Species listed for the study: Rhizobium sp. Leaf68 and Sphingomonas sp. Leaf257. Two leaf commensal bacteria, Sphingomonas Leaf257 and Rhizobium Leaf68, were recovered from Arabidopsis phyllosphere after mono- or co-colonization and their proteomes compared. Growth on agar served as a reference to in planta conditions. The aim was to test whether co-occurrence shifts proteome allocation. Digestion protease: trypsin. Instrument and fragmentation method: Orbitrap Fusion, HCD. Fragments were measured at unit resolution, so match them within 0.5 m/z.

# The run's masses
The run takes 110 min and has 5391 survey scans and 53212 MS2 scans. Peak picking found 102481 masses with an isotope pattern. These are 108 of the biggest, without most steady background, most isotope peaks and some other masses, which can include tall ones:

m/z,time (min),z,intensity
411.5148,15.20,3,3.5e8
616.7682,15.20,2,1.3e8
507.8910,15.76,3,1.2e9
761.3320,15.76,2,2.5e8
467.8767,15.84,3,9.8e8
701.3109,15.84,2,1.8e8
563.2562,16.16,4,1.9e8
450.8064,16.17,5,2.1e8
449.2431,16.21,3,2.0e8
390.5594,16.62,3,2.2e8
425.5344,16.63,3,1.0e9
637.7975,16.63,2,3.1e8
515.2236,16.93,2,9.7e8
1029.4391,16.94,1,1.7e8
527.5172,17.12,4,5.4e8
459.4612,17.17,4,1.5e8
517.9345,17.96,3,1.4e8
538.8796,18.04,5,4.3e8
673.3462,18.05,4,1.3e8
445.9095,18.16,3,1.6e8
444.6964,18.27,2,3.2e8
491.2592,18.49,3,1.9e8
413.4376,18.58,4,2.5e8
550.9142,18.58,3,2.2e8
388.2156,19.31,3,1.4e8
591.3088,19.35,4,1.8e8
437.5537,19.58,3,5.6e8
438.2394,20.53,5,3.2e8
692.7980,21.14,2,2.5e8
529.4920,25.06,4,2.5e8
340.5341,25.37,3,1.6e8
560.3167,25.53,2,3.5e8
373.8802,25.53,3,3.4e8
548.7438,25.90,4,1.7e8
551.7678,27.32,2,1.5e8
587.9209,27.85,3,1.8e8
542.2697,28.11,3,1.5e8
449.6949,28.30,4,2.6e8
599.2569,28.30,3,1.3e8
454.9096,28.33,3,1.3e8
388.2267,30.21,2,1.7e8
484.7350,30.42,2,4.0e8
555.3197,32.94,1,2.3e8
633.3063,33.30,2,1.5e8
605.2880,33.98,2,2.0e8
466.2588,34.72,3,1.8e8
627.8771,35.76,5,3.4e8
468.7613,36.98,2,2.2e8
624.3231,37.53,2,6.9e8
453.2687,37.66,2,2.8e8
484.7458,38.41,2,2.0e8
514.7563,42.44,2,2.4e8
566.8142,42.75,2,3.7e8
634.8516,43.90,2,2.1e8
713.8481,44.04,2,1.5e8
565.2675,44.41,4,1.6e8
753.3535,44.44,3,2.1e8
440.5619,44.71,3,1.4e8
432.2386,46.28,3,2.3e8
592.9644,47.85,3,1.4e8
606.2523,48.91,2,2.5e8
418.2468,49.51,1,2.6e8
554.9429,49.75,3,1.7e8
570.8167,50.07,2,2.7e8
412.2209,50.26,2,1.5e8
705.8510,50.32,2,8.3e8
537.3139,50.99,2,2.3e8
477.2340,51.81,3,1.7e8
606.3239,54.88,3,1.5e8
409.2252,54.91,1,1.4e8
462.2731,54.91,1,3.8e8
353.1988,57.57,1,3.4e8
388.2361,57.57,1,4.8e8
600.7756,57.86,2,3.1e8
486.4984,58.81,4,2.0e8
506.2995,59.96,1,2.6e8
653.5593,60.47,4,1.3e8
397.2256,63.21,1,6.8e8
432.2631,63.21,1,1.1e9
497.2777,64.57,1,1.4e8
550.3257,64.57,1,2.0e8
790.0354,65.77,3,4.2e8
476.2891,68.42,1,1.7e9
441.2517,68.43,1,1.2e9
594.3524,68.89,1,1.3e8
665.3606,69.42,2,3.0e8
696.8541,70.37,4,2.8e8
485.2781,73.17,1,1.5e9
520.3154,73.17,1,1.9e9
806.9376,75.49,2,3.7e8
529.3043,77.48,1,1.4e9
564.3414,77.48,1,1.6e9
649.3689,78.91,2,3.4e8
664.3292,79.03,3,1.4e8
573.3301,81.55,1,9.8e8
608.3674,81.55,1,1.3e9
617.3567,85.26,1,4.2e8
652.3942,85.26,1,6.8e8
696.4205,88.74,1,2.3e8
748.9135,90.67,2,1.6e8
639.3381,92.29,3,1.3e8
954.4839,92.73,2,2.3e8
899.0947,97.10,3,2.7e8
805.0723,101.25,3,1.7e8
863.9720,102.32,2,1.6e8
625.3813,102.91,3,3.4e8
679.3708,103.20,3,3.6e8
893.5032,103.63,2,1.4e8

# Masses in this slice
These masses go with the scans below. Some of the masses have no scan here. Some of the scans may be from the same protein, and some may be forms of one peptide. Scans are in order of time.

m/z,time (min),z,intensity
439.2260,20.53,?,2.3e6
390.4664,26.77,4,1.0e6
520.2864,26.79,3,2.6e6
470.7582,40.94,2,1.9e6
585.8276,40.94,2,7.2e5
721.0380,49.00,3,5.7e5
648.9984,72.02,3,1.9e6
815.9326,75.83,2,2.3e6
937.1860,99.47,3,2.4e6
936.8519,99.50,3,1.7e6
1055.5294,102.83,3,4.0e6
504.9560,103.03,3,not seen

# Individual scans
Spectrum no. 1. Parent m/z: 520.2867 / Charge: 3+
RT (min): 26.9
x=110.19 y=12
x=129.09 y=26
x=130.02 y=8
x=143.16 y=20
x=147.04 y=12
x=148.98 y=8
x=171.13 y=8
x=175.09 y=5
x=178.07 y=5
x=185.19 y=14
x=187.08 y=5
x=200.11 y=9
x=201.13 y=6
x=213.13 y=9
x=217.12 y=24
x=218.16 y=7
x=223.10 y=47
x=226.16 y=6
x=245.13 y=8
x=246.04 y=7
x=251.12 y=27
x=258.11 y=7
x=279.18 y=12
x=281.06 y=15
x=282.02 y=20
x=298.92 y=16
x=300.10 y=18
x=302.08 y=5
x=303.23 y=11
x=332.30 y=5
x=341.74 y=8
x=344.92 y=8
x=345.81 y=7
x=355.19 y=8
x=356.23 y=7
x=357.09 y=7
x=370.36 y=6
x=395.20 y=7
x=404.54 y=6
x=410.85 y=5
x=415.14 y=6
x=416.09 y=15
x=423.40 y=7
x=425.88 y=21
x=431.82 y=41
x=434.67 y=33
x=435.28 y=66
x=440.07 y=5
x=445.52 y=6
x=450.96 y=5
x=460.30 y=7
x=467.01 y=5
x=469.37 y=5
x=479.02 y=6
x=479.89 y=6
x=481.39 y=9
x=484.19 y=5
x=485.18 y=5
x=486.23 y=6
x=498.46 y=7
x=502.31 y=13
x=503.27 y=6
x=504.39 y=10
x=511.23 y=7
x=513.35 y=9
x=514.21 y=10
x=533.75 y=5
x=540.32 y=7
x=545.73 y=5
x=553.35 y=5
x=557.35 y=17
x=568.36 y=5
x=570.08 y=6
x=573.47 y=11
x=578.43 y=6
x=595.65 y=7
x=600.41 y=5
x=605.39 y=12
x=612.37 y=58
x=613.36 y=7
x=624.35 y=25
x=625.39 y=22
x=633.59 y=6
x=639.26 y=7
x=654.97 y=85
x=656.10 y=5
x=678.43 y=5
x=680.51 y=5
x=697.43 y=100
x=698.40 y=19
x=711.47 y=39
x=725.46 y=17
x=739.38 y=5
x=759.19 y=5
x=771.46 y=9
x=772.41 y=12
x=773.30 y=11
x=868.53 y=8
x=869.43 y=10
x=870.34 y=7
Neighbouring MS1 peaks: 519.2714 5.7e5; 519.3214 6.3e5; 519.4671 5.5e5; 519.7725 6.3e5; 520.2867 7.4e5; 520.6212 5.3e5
Peak identities:
| m/z | ion |
|---|---|
| 175.09 | y1 +R |
| 303.23 | y3 +GA |
| 600.41 | y6 +PAE |
| 697.43 | y7 +P |
| 869.43 | y9 +GD |
| 435.28 | y9(2+) |
| 513.35 | y10(2+) +R |
| 605.39 | y12(2+) +AL |
| 654.97 | y13(2+) +V |
| 711.47 | y14(2+) +I |
| 251.12 | b2 +HI |
| 431.82 | b8(2+) |
| 223.10 | a2 |
| 698.40 | y7+i |
| 870.34 | y9+i |
Interpretation: HIVALRGDPPAEGAR - 0.99

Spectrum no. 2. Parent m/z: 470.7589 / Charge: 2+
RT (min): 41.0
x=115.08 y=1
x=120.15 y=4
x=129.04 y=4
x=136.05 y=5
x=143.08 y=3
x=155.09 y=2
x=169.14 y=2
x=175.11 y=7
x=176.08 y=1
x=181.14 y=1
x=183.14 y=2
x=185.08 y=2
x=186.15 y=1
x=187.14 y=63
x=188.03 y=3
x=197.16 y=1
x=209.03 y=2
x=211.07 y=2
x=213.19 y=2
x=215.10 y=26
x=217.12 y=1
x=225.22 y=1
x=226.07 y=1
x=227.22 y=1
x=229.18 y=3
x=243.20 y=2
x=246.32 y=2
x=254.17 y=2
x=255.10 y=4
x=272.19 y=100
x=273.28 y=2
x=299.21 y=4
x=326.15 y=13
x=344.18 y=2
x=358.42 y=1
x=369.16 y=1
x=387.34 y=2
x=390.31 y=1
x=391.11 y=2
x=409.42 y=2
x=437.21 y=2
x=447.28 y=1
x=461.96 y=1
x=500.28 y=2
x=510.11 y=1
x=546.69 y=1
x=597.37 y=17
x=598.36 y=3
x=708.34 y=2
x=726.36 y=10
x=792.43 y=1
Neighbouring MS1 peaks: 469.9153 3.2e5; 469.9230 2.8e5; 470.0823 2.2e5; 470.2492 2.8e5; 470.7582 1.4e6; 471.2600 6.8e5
Peak identities:
| m/z | ion |
|---|---|
| 175.11 | y1 +R |
| 272.19 | y2 +P |
| 387.34 | y3 +D |
| 597.37 | y5 +PL |
| 299.21 | y5(2+) |
| 726.36 | y6 +E |
| 215.10 | b2 +TL |
| 344.18 | b3 +E |
| 254.17 | y2-H2O |
| 255.10 | y2-NH3 |
| 326.15 | b3-H2O |
| 187.14 | a2 |
| 598.36 | y5+i |
Interpretation: TLEPLDPR - 0.99

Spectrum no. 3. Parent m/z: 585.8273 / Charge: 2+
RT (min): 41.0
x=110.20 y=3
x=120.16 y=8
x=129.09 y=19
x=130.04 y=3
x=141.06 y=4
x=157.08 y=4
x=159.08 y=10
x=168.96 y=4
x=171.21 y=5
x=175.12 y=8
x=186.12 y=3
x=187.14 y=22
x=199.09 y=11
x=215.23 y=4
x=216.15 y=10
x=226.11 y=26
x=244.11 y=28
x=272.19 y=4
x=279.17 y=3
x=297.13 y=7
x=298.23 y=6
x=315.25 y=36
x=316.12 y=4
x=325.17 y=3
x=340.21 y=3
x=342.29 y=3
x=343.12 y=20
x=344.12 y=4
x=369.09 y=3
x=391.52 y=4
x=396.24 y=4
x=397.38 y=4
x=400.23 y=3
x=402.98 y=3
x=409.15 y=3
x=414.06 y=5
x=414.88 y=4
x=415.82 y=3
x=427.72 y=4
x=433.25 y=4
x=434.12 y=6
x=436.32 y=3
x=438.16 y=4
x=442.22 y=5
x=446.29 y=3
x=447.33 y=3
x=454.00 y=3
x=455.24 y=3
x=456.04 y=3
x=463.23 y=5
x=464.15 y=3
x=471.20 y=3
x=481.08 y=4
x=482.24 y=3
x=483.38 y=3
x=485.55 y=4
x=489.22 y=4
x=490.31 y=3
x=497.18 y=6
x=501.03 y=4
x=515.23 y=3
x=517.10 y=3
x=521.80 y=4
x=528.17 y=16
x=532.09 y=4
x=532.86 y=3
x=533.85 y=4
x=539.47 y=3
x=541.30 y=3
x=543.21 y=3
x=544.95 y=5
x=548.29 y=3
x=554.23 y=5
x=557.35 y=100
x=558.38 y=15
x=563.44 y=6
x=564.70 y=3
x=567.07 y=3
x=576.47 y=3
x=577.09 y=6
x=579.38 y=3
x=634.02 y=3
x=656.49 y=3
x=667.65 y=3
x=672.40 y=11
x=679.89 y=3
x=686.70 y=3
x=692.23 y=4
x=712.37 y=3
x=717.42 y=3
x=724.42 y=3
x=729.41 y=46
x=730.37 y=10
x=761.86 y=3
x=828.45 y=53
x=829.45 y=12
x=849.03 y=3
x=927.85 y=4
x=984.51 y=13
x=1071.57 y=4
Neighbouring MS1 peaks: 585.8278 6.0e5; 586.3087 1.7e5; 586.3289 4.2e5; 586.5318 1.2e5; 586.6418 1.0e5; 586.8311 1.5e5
Peak identities:
| m/z | ion |
|---|---|
| 175.12 | y1 +R |
| 557.35 | y5 |
| 672.40 | y6 +D |
| 729.41 | y7 +G |
| 828.45 | y8 +V |
| 984.51 | y10 +GV |
| 1071.57 | y11 +S |
| 187.14 | b2 +VS |
| 244.11 | b3 +G |
| 343.12 | b4 +V |
| 442.22 | b5 +V |
| 157.08 | y1-H2O |
| 712.37 | y7-NH3 |
| 226.11 | b3-H2O |
| 325.17 | b4-H2O |
| 159.08 | a2 |
| 216.15 | a3 |
| 315.25 | a4 |
| 558.38 | y5+i |
| 730.37 | y7+i |
| 829.45 | y8+i |
Interpretation: VSGVVGDPTLAR - 0.99

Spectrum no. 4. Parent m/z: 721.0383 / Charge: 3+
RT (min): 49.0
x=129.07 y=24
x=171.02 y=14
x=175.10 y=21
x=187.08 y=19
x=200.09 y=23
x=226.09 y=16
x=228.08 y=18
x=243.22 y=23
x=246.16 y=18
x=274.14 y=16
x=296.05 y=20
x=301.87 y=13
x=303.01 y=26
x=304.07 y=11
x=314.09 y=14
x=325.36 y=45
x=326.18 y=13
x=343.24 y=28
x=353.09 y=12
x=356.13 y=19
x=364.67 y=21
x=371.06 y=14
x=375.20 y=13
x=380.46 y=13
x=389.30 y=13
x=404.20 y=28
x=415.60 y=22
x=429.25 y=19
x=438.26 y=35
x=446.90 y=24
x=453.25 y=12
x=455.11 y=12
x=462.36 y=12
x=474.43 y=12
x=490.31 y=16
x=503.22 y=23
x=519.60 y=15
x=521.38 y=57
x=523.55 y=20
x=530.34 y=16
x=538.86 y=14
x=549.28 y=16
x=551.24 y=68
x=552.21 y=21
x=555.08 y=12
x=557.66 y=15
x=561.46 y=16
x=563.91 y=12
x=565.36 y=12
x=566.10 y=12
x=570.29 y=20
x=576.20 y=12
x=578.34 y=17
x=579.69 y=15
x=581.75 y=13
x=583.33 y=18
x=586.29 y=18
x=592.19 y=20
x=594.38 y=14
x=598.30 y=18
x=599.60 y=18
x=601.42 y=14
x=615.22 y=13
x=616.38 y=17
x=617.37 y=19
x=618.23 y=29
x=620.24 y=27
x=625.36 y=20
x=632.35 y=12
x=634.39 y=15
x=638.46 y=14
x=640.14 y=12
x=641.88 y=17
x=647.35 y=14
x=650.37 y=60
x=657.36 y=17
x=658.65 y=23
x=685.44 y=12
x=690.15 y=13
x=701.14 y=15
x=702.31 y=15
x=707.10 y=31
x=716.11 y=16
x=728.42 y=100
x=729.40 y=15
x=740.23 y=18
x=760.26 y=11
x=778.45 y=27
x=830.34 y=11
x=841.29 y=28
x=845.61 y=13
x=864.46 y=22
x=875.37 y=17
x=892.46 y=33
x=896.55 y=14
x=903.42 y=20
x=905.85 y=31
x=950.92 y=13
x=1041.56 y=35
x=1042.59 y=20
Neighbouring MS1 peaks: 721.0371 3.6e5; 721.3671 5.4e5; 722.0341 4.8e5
Peak identities:
| m/z | ion |
|---|---|
| 175.10 | y1 +R |
| 404.20 | y3 +TQ |
| 728.42 | y6 +PQV |
| 1041.56 | y9 +PTD |
| 521.38 | y9(2+) |
| 296.05 | b3 +AHS |
| 438.26 | b5 +AA |
| 551.24 | b6 +I |
| 650.37 | b7 +V |
| 778.45 | b8 +Q |
| 892.46 | b9 +N |
| 446.90 | b9(2+) |
| 632.35 | b7-H2O |
| 503.22 | y4 or b10(2+) |
| 552.21 | b6+i |
| 729.40 | y6+i |
| 1042.59 | y9+i |
Interpretation: AHSAAIVQNIDPTDPQVTQR - 0.99

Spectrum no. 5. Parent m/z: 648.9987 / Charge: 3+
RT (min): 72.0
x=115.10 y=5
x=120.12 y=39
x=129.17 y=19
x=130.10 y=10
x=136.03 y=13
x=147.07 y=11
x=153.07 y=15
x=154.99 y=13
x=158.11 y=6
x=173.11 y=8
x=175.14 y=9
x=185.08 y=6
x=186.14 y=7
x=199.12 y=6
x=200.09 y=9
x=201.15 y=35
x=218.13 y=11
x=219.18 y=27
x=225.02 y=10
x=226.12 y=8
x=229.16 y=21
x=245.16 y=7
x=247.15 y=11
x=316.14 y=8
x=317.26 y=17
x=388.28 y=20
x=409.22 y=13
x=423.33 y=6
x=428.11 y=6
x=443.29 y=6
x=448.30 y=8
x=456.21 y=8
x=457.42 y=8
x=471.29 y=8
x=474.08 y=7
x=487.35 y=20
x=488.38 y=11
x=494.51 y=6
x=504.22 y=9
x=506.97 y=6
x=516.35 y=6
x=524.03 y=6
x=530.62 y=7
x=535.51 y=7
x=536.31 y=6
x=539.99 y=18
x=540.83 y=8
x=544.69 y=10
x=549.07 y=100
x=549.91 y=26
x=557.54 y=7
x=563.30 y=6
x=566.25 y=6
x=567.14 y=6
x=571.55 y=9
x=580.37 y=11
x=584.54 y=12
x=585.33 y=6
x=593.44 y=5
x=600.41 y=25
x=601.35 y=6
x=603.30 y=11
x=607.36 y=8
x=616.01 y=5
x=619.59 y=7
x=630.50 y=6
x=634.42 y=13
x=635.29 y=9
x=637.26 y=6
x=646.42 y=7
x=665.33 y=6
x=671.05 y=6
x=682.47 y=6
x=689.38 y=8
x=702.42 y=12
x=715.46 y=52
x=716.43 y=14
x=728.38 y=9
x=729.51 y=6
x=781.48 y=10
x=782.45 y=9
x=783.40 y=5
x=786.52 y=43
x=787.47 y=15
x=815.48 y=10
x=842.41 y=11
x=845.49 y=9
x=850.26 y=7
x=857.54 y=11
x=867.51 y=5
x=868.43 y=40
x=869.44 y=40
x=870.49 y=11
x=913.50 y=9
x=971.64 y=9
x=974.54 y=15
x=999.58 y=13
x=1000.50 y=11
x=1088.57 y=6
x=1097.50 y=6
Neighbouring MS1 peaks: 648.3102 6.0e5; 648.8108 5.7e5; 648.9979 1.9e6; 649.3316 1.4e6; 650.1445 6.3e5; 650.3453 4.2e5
Peak identities:
| m/z | ion |
|---|---|
| 147.07 | y1 +K |
| 317.26 | y3 +GL |
| 388.28 | y4 +A |
| 487.35 | y5 +V |
| 600.41 | y6 +L |
| 715.46 | y7 +D |
| 786.52 | y8 +A |
| 857.54 | y9 +A |
| 971.64 | y10 +N |
| 689.38 | y14(2+) |
| 247.15 | b2 +FV |
| 471.29 | b4 +SH |
| 682.47 | b7 +PGG |
| 845.49 | b8 +Y |
| 423.33 | b8(2+) |
| 974.54 | b9 +E |
| 1088.57 | b10 +N |
| 544.69 | b10(2+) |
| 580.37 | b11(2+) +A |
| 616.01 | b12(2+) +A |
| 129.17 | y1-H2O |
| 229.16 | b2-H2O |
| 219.18 | a2 |
| 443.29 | a4 |
| 120.12 | immonium F |
| 136.03 | immonium Y |
| 601.35 | y6+i |
| 716.43 | y7+i |
| 787.47 | y8+i |
Interpretation: FVSHPGGYENAADLVAGLK - 0.99

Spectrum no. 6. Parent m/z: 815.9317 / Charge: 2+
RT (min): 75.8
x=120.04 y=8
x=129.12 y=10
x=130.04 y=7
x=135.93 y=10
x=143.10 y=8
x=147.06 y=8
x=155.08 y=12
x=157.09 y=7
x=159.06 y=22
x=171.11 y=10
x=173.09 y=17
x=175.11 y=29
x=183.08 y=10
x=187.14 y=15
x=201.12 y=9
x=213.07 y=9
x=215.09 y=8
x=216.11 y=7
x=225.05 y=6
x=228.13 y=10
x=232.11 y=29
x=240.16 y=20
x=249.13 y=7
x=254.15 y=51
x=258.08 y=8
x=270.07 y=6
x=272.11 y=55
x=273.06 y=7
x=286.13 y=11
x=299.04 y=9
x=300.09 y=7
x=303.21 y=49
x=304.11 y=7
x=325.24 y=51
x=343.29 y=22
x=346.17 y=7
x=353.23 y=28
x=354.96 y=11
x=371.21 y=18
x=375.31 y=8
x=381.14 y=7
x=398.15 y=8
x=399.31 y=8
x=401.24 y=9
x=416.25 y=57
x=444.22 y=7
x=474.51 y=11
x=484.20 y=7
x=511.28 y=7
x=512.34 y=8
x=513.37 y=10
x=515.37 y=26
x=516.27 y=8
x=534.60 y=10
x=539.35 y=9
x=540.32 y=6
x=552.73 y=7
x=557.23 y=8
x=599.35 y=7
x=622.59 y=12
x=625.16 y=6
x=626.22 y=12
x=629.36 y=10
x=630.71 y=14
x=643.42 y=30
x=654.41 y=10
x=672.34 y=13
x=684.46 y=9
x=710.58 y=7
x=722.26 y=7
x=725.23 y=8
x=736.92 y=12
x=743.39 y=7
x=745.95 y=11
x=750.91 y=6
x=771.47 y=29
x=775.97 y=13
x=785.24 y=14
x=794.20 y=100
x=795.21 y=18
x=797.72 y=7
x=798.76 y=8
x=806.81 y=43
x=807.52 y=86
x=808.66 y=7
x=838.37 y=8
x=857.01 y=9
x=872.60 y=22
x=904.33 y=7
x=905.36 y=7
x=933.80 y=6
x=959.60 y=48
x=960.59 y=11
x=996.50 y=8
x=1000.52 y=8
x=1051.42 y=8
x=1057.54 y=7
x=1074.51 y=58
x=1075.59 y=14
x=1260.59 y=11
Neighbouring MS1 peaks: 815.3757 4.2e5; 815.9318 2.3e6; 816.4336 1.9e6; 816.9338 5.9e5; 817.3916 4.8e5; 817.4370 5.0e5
Peak identities:
| m/z | ion |
|---|---|
| 175.11 | y1 +R |
| 232.11 | y2 +G |
| 303.21 | y3 +A |
| 416.25 | y4 +L |
| 515.37 | y5 +V |
| 643.42 | y6 +Q |
| 771.47 | y7 +Q |
| 872.60 | y8 +T |
| 959.60 | y9 +S |
| 1074.51 | y10 +D |
| 1260.59 | y11 +W |
| 171.11 | b2 +IG |
| 272.11 | b3 +T |
| 371.21 | b4 +V |
| 557.23 | b5 +W |
| 672.34 | b6 +D |
| 157.09 | y1-H2O |
| 215.09 | y2-NH3 |
| 286.13 | y3-NH3 |
| 1057.54 | y10-NH3 |
| 254.15 | b3-H2O |
| 353.23 | b4-H2O |
| 539.35 | b5-H2O |
| 654.41 | b6-H2O |
| 143.10 | a2 |
| 343.29 | a4 |
| 806.81 | precursor-H2O(2+) |
| 159.06 | immonium W |
| 516.27 | y5+i |
| 960.59 | y9+i |
| 1075.59 | y10+i |
Interpretation: IGTVWDSTQQVLAGR - 0.99

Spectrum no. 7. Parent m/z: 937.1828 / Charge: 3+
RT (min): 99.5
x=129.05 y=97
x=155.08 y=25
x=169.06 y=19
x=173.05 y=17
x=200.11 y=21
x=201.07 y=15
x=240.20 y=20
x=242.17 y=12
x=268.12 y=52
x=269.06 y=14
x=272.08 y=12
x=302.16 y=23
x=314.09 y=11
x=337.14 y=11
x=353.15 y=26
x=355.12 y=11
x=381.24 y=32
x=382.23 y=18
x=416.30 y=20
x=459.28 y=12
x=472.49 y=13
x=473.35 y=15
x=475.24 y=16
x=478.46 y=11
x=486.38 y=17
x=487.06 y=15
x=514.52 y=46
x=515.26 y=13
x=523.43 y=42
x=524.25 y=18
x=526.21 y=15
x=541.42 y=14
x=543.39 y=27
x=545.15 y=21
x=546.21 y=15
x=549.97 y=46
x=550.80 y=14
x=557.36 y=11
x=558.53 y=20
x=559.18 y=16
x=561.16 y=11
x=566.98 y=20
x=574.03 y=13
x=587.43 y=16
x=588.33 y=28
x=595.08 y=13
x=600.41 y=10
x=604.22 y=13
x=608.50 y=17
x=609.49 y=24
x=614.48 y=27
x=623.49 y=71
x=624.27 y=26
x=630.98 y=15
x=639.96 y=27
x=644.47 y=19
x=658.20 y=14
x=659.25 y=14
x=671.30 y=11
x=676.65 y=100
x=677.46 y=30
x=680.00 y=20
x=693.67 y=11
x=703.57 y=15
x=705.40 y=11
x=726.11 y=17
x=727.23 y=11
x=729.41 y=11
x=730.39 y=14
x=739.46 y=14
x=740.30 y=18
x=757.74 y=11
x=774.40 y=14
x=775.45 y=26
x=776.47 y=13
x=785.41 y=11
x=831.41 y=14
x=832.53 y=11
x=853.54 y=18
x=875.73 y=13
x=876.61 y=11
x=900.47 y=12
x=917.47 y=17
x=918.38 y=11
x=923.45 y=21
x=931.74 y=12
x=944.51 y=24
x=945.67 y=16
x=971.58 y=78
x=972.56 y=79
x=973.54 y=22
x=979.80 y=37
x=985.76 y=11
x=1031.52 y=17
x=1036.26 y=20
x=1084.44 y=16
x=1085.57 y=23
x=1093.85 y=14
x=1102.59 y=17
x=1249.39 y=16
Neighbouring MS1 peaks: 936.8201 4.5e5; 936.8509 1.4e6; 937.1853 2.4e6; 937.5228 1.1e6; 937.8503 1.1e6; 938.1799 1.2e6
Peak identities:
| m/z | ion |
|---|---|
| 475.24 | y4 |
| 775.45 | y7 +SNV |
| 971.58 | y9 +PV |
| 676.65 | y13(2+) |
| 726.11 | y14(2+) +V |
| 561.16 | b5 |
| 774.40 | b8 +AAA |
| 831.41 | b9 +G |
| 416.30 | b9(2+) |
| 944.51 | b10 +I |
| 523.43 | b11(2+) +T |
| 623.49 | b13(2+) +AE |
| 680.00 | b14(2+) +I |
| 729.41 | b15(2+) +V |
| 557.36 | y5-NH3 |
| 776.47 | y7+i |
| 945.67 | b10+i |
Interpretation: FRDAAAAAGITAEIVPGILPVSNVAQTR isolated at M+1 - 0.50; or FRDAAAAAGITAEIVPGILPVSN[+0.9840]VAQTR - 0.45

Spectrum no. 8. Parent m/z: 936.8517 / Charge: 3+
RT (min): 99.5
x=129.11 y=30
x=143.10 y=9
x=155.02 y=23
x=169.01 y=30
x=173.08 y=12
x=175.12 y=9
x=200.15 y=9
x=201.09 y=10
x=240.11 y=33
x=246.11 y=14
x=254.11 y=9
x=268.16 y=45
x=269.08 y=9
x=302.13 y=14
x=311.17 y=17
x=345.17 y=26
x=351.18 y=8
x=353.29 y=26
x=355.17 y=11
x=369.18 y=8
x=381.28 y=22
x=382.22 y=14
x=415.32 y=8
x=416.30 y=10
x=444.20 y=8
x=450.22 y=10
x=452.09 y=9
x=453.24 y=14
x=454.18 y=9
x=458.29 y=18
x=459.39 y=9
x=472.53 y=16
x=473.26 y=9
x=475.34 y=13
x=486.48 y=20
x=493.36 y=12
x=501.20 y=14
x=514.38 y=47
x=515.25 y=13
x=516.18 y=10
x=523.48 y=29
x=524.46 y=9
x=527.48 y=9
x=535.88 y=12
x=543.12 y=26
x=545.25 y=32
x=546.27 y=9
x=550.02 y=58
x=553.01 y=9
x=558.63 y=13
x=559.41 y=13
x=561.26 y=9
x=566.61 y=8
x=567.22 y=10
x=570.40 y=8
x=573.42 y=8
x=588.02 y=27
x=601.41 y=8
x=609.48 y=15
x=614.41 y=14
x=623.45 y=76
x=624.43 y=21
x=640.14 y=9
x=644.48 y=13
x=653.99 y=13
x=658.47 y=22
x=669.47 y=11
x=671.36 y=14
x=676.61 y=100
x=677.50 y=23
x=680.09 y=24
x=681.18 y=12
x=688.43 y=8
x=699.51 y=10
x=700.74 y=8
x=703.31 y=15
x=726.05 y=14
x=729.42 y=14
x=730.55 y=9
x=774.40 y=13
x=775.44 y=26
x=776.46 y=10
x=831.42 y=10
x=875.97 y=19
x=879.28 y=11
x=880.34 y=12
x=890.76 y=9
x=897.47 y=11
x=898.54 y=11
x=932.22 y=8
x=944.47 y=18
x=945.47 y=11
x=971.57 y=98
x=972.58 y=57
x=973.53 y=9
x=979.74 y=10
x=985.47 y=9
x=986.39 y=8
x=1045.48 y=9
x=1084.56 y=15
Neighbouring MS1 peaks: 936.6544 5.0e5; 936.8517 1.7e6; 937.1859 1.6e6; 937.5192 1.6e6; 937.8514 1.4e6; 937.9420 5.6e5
Peak identities:
| m/z | ion |
|---|---|
| 175.12 | y1 +R |
| 475.34 | y4 +AQT |
| 688.43 | y6 +NV |
| 775.44 | y7 +S |
| 971.57 | y9 +PV |
| 1084.56 | y10 +L |
| 676.61 | y13(2+) +PGI |
| 726.05 | y14(2+) +V |
| 561.26 | b5 |
| 703.31 | b7 +AA |
| 774.40 | b8 +A |
| 831.42 | b9 +G |
| 944.47 | b10 +I |
| 1045.48 | b11 +T |
| 523.48 | b11(2+) |
| 623.45 | b13(2+) +AE |
| 680.09 | b14(2+) +I |
| 729.42 | b15(2+) +V |
| 776.46 | y7+i |
| 945.47 | b10+i |
| 972.58 | y9+i |
Interpretation: FRDAAAAAGITAEIVPGILPVSNVAQTR - 0.99

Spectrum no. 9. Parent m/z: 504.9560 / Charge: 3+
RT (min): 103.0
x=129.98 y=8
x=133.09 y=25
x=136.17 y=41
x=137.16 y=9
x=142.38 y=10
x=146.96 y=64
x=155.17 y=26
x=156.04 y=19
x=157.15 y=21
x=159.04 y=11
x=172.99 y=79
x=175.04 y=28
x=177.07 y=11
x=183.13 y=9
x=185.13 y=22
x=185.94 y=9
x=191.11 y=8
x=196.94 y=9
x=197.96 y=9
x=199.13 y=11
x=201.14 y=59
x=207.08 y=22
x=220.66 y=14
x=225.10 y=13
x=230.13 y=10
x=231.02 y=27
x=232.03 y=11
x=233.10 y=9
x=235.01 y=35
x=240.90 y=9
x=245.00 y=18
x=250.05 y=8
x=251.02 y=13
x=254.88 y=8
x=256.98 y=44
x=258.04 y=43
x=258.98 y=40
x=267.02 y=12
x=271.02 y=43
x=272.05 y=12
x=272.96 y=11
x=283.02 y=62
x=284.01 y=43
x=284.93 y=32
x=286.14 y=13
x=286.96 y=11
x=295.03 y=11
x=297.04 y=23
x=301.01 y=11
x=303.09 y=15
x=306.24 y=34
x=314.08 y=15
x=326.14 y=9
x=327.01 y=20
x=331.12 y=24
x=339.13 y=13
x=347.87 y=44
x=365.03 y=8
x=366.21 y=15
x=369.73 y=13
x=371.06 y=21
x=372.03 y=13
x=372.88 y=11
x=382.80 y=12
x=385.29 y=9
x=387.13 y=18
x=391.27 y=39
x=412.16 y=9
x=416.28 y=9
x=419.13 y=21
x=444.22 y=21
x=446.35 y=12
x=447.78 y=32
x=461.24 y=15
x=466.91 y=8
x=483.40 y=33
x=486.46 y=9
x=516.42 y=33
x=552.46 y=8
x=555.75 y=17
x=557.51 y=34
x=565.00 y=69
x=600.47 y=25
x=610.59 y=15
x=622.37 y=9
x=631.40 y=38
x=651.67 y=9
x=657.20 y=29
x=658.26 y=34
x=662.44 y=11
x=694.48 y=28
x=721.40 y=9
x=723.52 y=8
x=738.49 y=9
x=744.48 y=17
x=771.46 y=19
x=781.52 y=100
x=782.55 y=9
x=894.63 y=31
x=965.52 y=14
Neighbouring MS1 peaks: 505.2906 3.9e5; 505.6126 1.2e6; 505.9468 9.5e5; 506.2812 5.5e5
Peak identities:
| m/z | ion |
|---|---|
| 175.04 | y1 +R |
| 331.12 | y3 +GV |
| 444.22 | y4 +L |
| 557.51 | y5 +L |
| 694.48 | y6 +H |
| 347.87 | y6(2+) |
| 781.52 | y7 +S |
| 391.27 | y7(2+) |
| 894.63 | y8 +I |
| 447.78 | y8(2+) |
| 965.52 | y9 +A |
| 483.40 | y9(2+) |
| 565.00 | y10(2+) +Y |
| 600.47 | y11(2+) +A |
| 657.20 | y12(2+) +L |
| 721.40 | y13(2+) +E |
| 201.14 | b2 +AE |
| 314.08 | b3 +L |
| 385.29 | b4 +A |
| 183.13 | b2-H2O |
| 172.99 | a2 |
| 136.17 | immonium Y |
| 782.55 | y7+i |
Interpretation: AELAYAISHLLGVR - 0.99

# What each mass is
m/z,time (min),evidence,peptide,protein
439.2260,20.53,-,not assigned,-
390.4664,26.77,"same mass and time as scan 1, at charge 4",HIVALRGDPPAEGAR,metF
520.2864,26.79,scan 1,HIVALRGDPPAEGAR,metF
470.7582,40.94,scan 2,TLEPLDPR,metF
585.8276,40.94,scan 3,VSGVVGDPTLAR,MFS transporter (A0A7Y7QWL9)
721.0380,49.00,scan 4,AHSAAIVQNIDPTDPQVTQR,MFS transporter (A0A7Y7QWL9)
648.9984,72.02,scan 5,FVSHPGGYENAADLVAGLK,metF
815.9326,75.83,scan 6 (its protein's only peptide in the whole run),IGTVWDSTQQVLAGR,DUF7847 domain-containing protein (A0ABU5LUC0) (rests on one peptide)
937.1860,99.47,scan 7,FRDAAAAAGITAEIVPGILPVSNVAQTR isolated at M+1 (uncertain),metF
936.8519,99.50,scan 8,FRDAAAAAGITAEIVPGILPVSNVAQTR,metF
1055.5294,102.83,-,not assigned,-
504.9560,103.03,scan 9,AELAYAISHLLGVR,metF

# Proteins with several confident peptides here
- Scans 1, 2, 5, 7, 8 and 9: 5 peptides of Methylenetetrahydrofolate reductase (metF, A0ABU5LTQ4, Sphingomonas sanguinis). These scans cover residues 51-58, 117-150, 204-231 and 290-303 of its 313 residues.
- Scans 3 and 4: 2 peptides of MFS transporter (HKX05_00060, A0A7Y7QWL9, Sphingomonas sanguinis). These scans cover residues 455-474 and 482-493 of its 549 residues.